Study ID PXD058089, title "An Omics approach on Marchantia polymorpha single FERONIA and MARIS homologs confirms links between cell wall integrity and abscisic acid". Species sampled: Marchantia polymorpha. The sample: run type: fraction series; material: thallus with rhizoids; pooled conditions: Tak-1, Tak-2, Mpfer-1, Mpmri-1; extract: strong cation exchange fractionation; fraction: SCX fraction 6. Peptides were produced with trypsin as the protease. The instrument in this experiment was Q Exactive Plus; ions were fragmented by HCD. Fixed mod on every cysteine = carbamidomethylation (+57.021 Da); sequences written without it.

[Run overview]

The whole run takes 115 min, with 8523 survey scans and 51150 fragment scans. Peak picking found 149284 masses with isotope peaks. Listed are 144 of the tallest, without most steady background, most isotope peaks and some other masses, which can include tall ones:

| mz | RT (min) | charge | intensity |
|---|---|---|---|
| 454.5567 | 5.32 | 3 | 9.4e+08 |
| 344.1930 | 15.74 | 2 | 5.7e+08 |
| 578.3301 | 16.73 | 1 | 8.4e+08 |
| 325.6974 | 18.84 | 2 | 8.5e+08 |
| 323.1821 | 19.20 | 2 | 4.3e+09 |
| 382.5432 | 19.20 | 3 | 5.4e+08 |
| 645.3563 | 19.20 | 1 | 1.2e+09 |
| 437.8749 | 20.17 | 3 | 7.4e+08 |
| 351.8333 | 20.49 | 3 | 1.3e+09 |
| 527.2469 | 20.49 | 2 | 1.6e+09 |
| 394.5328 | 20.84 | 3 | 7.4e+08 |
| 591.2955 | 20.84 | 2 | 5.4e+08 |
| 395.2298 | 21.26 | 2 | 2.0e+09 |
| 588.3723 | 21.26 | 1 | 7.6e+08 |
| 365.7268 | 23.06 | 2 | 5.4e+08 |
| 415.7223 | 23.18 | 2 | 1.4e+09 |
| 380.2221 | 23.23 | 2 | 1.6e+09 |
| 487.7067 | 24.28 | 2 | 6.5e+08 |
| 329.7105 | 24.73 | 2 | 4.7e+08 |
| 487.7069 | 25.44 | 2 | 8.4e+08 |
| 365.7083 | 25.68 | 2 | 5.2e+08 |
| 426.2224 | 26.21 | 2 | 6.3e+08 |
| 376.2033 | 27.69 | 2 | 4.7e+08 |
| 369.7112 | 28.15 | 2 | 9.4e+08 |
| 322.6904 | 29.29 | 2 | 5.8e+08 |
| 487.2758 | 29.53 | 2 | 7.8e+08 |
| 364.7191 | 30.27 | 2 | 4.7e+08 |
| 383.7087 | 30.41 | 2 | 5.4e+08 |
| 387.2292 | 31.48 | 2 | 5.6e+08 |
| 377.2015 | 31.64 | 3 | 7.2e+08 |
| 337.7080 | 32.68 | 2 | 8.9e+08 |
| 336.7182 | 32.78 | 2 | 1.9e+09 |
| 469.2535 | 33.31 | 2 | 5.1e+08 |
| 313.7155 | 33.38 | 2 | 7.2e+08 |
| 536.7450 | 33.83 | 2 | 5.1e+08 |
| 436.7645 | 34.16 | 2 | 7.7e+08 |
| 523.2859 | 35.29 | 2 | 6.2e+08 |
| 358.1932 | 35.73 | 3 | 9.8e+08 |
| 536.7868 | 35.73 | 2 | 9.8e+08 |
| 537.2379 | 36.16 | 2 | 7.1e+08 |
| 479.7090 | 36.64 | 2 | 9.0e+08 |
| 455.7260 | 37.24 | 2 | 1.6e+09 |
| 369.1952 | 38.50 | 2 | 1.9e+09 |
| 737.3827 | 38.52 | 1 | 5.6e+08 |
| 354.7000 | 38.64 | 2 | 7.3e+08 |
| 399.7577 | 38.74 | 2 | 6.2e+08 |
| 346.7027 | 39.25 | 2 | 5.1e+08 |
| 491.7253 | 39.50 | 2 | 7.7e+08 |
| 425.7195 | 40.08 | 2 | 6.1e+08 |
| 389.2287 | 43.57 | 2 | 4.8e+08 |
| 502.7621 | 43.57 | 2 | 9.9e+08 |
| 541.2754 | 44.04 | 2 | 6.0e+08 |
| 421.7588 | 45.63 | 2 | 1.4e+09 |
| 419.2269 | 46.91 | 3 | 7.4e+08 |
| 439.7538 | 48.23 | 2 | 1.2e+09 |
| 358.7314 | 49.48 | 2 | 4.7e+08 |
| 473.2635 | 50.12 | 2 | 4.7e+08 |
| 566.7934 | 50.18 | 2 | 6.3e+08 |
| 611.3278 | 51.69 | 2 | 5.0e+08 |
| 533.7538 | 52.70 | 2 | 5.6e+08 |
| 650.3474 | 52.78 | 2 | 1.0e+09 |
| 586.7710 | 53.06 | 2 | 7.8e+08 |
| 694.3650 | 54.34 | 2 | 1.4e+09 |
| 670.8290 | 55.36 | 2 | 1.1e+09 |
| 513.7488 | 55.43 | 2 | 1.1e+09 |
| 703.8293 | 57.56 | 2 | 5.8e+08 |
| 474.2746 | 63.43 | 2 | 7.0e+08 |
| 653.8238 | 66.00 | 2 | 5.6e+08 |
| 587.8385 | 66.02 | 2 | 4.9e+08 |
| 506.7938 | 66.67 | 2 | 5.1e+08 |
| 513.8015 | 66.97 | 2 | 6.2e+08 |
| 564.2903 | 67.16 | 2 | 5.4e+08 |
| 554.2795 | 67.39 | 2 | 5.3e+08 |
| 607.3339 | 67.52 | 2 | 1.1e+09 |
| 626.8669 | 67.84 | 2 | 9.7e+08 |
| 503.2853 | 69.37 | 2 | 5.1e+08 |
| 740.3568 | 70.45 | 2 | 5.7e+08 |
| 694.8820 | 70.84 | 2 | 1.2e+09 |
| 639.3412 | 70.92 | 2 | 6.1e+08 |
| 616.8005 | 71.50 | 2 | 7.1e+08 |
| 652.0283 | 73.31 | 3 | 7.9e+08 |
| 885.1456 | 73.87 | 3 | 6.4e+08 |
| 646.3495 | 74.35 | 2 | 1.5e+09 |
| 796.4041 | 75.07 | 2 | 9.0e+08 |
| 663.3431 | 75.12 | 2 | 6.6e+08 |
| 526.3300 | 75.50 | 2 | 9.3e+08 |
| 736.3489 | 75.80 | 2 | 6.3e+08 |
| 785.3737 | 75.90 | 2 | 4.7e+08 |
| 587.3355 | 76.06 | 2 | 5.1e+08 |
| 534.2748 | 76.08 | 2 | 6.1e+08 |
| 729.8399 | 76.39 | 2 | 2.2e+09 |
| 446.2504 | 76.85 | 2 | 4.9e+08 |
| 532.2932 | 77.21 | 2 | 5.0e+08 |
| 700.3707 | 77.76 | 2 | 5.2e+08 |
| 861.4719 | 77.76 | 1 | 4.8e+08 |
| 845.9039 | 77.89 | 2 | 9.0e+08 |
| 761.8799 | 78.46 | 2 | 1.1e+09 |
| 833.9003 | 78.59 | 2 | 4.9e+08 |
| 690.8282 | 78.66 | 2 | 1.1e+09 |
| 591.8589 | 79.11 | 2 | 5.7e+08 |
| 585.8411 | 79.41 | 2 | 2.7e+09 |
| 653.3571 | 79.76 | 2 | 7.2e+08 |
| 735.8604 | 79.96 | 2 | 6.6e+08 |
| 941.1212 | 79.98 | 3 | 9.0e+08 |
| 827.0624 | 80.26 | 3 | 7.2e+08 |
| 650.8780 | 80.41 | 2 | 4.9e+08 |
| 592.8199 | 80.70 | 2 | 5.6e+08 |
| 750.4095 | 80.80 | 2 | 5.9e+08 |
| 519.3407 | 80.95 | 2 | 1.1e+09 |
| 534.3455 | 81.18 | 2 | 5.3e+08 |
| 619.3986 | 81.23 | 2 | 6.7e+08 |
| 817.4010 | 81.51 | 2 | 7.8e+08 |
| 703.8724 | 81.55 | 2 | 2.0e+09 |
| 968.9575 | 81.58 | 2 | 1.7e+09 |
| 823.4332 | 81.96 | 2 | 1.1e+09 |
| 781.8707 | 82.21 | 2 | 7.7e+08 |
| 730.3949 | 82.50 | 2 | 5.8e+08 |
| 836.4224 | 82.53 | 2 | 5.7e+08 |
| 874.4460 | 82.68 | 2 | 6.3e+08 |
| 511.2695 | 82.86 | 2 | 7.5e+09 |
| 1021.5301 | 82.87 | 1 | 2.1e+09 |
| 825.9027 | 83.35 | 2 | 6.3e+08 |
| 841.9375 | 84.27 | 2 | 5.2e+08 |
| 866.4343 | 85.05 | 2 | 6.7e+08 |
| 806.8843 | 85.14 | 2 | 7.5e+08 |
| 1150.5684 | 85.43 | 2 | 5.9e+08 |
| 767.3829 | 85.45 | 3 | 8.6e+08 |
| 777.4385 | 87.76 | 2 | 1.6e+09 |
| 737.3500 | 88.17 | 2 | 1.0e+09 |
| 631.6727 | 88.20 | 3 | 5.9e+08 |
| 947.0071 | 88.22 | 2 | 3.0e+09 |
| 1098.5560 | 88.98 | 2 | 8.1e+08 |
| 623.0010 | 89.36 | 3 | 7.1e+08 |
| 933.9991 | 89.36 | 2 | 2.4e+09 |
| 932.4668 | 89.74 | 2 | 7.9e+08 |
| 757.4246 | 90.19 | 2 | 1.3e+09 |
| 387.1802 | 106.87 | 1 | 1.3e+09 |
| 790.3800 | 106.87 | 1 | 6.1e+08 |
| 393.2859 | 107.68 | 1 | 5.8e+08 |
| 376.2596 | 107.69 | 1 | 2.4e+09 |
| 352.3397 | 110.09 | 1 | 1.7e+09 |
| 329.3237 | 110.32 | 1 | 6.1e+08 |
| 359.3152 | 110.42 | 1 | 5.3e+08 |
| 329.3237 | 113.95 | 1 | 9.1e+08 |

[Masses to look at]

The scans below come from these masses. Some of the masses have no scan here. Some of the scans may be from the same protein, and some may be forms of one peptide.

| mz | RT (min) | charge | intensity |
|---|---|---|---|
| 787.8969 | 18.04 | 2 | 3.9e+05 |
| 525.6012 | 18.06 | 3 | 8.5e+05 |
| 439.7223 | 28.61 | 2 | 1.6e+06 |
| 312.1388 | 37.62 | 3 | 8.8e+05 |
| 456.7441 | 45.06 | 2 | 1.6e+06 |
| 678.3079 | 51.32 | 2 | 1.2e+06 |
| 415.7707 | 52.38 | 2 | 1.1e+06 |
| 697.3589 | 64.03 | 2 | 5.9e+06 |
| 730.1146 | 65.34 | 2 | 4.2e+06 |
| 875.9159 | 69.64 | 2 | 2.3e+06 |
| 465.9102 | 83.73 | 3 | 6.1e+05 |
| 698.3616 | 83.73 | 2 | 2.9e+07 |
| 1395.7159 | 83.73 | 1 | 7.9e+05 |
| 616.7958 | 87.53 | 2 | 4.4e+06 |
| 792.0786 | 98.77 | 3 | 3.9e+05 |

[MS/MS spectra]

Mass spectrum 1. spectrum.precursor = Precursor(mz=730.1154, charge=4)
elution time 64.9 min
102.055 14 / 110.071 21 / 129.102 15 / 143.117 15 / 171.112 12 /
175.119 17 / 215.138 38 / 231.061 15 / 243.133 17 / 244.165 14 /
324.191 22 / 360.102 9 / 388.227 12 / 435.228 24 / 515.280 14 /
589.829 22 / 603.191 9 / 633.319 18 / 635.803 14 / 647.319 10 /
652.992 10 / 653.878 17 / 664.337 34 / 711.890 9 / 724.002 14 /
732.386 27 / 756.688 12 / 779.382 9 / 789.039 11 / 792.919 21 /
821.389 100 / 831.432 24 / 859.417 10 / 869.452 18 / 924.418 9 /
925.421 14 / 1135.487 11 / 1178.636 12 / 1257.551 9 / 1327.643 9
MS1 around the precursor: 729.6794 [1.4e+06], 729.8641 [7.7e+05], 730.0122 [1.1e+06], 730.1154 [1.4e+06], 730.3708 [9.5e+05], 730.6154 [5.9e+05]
Candidate: none found
A peptide near this m/z would explain some peaks: DDENEYDKPIVHVESIER, 3+, precursor 729.68. Ions: 175.12 (y1), 231.06 (b2), 360.10 (b3), 603.19 (b5), 633.32 (y5), 732.39 (y6), 869.45 (y7)

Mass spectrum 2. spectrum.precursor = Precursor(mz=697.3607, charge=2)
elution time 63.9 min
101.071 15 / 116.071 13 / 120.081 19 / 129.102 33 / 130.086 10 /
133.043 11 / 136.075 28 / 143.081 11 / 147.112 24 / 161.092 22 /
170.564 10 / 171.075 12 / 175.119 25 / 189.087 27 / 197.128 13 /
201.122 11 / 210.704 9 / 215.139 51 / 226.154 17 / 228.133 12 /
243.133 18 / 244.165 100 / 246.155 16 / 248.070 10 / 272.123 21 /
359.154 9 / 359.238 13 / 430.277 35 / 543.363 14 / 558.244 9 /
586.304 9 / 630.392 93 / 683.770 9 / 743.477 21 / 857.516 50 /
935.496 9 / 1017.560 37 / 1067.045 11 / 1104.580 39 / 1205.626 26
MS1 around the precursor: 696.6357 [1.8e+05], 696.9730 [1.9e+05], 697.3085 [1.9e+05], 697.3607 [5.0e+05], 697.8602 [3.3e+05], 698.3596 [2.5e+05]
Candidate: STTSCNISIALAR
Match confidence: 99%
Runners-up: -
Protein: Light-independent protochlorophyllide reductase iron-sulfur ATP-binding protein (chlL, A0A2Z6DTA4)
Explained peaks: 175.12 (y1), 246.16 (y2), 359.24 (y3), 430.28 (y4), 543.36 (y5), 630.39 (y6), 743.48 (y7), 857.52 (y8), 1017.56 (y9), 1104.58 (y10), 1205.63 (y11), 189.09 (b2), 171.08 (b2-H2O), 272.12 (b3-H2O), 359.15 (b4-H2O), 161.09 (a2), 201.12 (internal-IS), 228.13 (internal-NI), 248.07 (internal-SC), 133.04 (Imm-C(cam))

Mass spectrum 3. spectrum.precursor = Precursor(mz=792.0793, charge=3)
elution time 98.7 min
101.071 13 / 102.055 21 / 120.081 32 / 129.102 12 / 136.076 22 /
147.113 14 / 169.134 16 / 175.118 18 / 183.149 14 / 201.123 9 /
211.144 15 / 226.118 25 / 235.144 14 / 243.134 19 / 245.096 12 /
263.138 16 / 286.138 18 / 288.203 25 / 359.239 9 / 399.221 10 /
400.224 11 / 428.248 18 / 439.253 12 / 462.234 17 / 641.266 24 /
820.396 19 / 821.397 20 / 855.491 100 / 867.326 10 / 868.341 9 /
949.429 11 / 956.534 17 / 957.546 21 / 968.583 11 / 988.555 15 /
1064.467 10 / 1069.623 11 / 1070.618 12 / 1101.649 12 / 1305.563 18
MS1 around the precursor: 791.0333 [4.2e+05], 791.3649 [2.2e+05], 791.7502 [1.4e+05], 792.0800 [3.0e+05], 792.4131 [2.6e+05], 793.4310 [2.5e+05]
Candidate: YVEACPM[Oxidation]PVLEVLPLIEDIR via the M+2 peak
Match confidence: 85%
Runners-up: another sequence or form [15%]
Protein: Light-independent protochlorophyllide reductase iron-sulfur ATP-binding protein (chlL, A0A2Z6DTA4)
Explained peaks: 175.12 (y1), 288.20 (y2), 855.49 (y7), 428.25 (y7 2+), 968.58 (y8), 263.14 (b2), 867.33 (b7), 1305.56 (b11), 235.14 (a2), 439.25 (internal-PVLE), 102.06 (Imm-E), 136.08 (Imm-Y)

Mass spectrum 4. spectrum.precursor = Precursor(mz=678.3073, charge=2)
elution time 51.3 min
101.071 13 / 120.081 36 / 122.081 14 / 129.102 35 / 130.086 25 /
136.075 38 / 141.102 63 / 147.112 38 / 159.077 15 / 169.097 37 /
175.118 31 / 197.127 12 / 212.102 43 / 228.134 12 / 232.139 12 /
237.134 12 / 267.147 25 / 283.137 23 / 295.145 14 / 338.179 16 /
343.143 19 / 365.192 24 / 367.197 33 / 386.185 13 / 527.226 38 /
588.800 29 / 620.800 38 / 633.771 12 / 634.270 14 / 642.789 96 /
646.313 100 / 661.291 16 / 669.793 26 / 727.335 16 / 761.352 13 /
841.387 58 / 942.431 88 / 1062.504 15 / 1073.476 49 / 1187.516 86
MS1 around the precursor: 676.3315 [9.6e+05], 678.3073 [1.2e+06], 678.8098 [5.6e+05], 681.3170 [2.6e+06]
Candidate: APNMTNSLCGYK
Match confidence: 99%
Runners-up: -
Protein: Apoptosis inhibitor 5 (Mp_6g20990, A0AAF6BUC7)
Explained peaks: 147.11 (y1), 367.20 (y3), 527.23 (y4), 727.34 (y6), 841.39 (y7), 942.43 (y8), 1073.48 (y9), 1187.52 (y10), 642.79 (y11 2+), 169.10 (b2), 283.14 (b3), 129.10 (y1-H2O), 130.09 (y1-NH3), 634.27 (y11-NH3 2+), 141.10 (a2), 669.79 (p-NH3 2+), 212.10 (internal-PN), 343.14 (internal-PNM), 136.08 (Imm-Y)

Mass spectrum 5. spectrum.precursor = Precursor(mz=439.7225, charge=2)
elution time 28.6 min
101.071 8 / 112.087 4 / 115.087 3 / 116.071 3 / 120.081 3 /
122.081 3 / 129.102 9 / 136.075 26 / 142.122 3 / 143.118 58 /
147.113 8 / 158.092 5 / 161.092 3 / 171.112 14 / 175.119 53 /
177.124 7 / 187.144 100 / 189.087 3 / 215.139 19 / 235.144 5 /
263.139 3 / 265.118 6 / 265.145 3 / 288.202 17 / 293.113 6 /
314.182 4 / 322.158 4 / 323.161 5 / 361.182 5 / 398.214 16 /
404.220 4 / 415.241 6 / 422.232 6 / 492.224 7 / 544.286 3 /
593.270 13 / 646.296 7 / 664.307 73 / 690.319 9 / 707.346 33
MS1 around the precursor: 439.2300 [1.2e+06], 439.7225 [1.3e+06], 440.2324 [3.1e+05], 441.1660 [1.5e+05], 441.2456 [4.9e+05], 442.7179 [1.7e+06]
Candidate: TIATMADR
Match confidence: 99%
Runners-up: -
Protein: TFIIB-type domain-containing protein (AXG93_2782s1150, A0A176WSE5)
Explained peaks: 175.12 (y1), 361.18 (y3), 492.22 (y4), 593.27 (y5), 664.31 (y6), 215.14 (b2), 158.09 (y1-NH3), 646.30 (y6-H2O), 187.14 (a2), 112.09 (Imm-R-NH3)

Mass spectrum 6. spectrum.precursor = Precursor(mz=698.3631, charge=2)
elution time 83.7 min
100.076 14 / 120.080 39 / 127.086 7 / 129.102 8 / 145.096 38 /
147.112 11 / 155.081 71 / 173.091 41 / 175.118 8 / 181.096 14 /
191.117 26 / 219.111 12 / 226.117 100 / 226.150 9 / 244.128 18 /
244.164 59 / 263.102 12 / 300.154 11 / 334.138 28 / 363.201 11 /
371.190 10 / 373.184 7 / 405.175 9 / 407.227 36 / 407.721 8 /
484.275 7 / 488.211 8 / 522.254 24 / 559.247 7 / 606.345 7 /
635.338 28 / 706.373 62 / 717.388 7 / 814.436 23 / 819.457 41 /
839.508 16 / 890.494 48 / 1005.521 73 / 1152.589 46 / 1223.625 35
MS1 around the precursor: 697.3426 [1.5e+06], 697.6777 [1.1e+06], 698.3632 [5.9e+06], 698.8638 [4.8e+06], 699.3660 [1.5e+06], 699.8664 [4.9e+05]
Candidate: ATAFDALALDYPK
Match confidence: 99%
Runners-up: -
Protein: Isochorismatase-like domain-containing protein (AXG93_3457s1410, A0A176VZI1)
Explained peaks: 147.11 (y1), 244.16 (y2), 407.23 (y3), 522.25 (y4), 635.34 (y5), 706.37 (y6), 819.46 (y7), 890.49 (y8), 1005.52 (y9), 1152.59 (y10), 1223.63 (y11), 173.09 (b2), 244.13 (b3), 129.10 (y1-H2O), 155.08 (b2-H2O), 226.12 (b3-H2O), 373.18 (b4-H2O), 488.21 (b5-H2O), 559.25 (b6-H2O), 145.10 (a2), 191.12 (internal-AF-CO), 219.11 (internal-AF), 263.10 (internal-FD), 300.15 (internal-DAL), 334.14 (internal-AFD), 371.19 (internal-DALA), 405.18 (internal-AFDA), 120.08 (Imm-F)

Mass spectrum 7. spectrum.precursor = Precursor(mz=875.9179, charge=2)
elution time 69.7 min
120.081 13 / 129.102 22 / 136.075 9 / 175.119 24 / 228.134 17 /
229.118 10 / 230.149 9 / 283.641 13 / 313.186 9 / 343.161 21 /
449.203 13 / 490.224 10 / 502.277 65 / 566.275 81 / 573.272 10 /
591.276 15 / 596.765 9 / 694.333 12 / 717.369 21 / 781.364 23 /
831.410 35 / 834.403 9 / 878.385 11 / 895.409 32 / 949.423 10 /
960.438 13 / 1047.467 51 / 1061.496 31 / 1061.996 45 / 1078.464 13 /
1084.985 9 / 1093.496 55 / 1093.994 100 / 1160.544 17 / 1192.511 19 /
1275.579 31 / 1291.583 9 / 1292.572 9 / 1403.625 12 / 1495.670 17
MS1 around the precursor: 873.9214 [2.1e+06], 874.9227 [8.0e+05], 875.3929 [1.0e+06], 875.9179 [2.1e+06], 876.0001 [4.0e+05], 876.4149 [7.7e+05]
Candidate: unknown

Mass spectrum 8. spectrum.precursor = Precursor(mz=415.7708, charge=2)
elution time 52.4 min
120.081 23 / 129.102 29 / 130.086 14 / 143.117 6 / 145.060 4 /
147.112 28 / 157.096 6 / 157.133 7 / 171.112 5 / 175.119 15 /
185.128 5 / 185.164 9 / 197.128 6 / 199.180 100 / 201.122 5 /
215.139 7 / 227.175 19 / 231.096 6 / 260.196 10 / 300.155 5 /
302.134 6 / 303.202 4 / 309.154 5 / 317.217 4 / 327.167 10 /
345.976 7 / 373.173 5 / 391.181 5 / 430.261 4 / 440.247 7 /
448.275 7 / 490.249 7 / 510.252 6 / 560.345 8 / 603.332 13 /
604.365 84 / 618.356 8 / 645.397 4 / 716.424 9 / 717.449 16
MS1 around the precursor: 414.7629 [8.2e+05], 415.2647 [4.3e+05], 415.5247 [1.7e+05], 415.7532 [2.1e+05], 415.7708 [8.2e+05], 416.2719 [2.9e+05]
Candidate: LGLVSTIK
Match confidence: 90%
Runners-up: -
Protein: TFIIB-type domain-containing protein (AXG93_2782s1150, A0A176WSE5)
Explained peaks: 147.11 (y1), 260.20 (y2), 448.28 (y4), 717.45 (y7), 171.11 (b2), 129.10 (y1-H2O), 130.09 (y1-NH3), 430.26 (y4-H2O), 143.12 (a2)

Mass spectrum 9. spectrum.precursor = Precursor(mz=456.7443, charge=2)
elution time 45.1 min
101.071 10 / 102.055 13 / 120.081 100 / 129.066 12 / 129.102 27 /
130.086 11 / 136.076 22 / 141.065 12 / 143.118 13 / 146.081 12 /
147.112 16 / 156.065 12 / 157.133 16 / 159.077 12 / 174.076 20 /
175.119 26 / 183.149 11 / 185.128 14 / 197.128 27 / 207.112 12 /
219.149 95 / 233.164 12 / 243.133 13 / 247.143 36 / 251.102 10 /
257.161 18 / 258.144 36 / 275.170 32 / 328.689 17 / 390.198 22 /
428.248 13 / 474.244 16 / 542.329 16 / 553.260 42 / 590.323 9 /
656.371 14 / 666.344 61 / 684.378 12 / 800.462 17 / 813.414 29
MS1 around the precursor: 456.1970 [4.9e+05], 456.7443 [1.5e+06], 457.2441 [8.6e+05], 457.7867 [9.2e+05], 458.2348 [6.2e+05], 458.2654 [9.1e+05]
Candidate: VFIYDQK
Match confidence: 99%
Runners-up: -
Protein: Glutamine cyclotransferase (Mp_7g04980, A0AAF6BW96)
Explained peaks: 147.11 (y1), 275.17 (y2), 390.20 (y3), 553.26 (y4), 666.34 (y5), 813.41 (y6), 247.14 (b2), 129.10 (y1-H2O), 130.09 (y1-NH3), 257.16 (y2-H2O), 258.14 (y2-NH3), 219.15 (a2), 101.07 (Imm-Q), 120.08 (Imm-F), 136.08 (Imm-Y)

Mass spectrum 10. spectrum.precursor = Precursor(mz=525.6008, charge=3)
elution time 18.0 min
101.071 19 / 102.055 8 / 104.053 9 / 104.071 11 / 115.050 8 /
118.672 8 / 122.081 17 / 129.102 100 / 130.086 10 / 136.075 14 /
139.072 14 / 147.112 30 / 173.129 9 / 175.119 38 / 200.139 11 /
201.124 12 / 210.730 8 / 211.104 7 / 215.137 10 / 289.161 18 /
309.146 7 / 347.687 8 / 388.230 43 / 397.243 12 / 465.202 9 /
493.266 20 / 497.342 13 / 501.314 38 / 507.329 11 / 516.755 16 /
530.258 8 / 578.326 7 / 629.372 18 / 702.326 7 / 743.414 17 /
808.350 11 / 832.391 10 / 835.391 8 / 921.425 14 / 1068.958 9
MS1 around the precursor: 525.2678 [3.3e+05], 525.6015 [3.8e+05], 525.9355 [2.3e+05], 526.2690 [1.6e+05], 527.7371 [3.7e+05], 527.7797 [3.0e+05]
Candidate: AKGGDTSSQNQLVNR
Match confidence: 99%
Runners-up: -
Protein: Apoptosis inhibitor 5 (Mp_6g20990, A0AAF6BUC7)
Explained peaks: 175.12 (y1), 289.16 (y2), 388.23 (y3), 501.31 (y4), 629.37 (y5), 743.41 (y6), 200.14 (b2), 530.26 (b6), 309.15 (b7 2+), 465.20 (b10-NH3 2+), 101.07 (Imm-Q)

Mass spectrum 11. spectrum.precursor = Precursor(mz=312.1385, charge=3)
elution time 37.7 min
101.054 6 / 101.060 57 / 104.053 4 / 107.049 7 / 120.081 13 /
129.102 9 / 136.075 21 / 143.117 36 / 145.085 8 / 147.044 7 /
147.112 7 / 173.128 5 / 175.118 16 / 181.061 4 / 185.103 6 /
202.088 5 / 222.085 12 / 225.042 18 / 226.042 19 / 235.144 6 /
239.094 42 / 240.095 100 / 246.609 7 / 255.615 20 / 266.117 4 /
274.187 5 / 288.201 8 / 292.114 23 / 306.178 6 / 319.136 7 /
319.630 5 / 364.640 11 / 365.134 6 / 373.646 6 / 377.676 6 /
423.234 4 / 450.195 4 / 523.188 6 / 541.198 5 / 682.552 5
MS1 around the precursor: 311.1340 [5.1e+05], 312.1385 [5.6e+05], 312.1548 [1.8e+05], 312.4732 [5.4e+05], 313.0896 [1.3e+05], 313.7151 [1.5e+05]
Candidate: no peptide assigned

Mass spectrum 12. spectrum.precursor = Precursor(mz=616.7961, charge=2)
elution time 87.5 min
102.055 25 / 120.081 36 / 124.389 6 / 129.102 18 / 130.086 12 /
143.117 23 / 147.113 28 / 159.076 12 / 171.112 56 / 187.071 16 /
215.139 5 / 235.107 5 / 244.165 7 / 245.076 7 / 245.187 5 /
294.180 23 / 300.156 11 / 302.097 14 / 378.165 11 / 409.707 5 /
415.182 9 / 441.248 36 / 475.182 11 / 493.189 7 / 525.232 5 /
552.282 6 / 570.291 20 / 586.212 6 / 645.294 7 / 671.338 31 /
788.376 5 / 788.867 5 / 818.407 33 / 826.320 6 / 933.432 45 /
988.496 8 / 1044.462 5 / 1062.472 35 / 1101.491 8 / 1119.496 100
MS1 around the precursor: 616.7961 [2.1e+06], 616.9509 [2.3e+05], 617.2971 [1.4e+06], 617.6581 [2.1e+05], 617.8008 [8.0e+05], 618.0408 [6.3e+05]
Candidate: LGEDFTEFFK
Match confidence: 99%
Runners-up: -
Protein: Apoptosis inhibitor 5 (Mp_6g20990, A0AAF6BUC7)
Explained peaks: 147.11 (y1), 294.18 (y2), 441.25 (y3), 570.29 (y4), 671.34 (y5), 818.41 (y6), 409.71 (y6 2+), 933.43 (y7), 1062.47 (y8), 1119.50 (y9), 171.11 (b2), 300.16 (b3), 415.18 (b4), 129.10 (y1-H2O), 130.09 (y1-NH3), 552.28 (y4-H2O), 1044.46 (y8-H2O), 1101.49 (y9-H2O), 143.12 (a2), 159.08 (internal-GE-CO), 187.07 (internal-GE), 245.08 (internal-ED), 302.10 (internal-GED), 378.17 (internal-FTE), 493.19 (internal-EDFT), 525.23 (internal-FTEF), 102.06 (Imm-E), 120.08 (Imm-F)

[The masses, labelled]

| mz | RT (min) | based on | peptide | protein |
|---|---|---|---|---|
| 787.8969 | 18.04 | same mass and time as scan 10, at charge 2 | AKGGDTSSQNQLVNR | Apoptosis inhibitor 5 (A0AAF6BUC7) |
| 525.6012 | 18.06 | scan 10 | AKGGDTSSQNQLVNR | Apoptosis inhibitor 5 (A0AAF6BUC7) |
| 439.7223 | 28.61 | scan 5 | TIATMADR | TFIIB-type domain-containing protein (A0A176WSE5) |
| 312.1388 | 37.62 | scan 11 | unlabelled | - |
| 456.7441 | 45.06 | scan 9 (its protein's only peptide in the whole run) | VFIYDQK | Glutamine cyclotransferase (A0AAF6BW96) (rests on one peptide) |
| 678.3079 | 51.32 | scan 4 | APNMTNSLCGYK | Apoptosis inhibitor 5 (A0AAF6BUC7) |
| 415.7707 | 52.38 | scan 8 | LGLVSTIK | TFIIB-type domain-containing protein (A0A176WSE5) |
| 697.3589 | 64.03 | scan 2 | STTSCNISIALAR | chlL |
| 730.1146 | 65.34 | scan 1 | unlabelled | - |
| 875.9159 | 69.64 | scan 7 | unlabelled | - |
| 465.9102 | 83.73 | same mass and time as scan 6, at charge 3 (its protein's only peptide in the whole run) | ATAFDALALDYPK | Isochorismatase-like domain-containing protein (A0A176VZI1) (rests on one peptide) |
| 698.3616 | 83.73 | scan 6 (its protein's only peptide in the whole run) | ATAFDALALDYPK | Isochorismatase-like domain-containing protein (A0A176VZI1) (rests on one peptide) |
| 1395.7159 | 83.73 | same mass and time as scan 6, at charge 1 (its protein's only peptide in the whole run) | ATAFDALALDYPK | Isochorismatase-like domain-containing protein (A0A176VZI1) (rests on one peptide) |
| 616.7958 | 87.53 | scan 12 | LGEDFTEFFK | Apoptosis inhibitor 5 (A0AAF6BUC7) |
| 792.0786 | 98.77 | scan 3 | YVEACPM[Oxidation]PVLEVLPLIEDIR via the M+2 peak | chlL |

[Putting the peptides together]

- Scans 2 and 3: 2 peptides of Light-independent protochlorophyllide reductase iron-sulfur ATP-binding protein (chlL, A0A2Z6DTA4). These scans cover residues 14-26 and 191-210 of its 289 residues.
- Scans 4, 10 and 12: 3 peptides of Apoptosis inhibitor 5 (Mp_6g20990, A0AAF6BUC7). These scans cover residues 353-364, 374-383 and 502-516 of its 548 residues.
- Scans 5 and 8: 2 peptides of TFIIB-type domain-containing protein (AXG93_2782s1150, A0A176WSE5). These scans cover residues 110-125 of its 311 residues.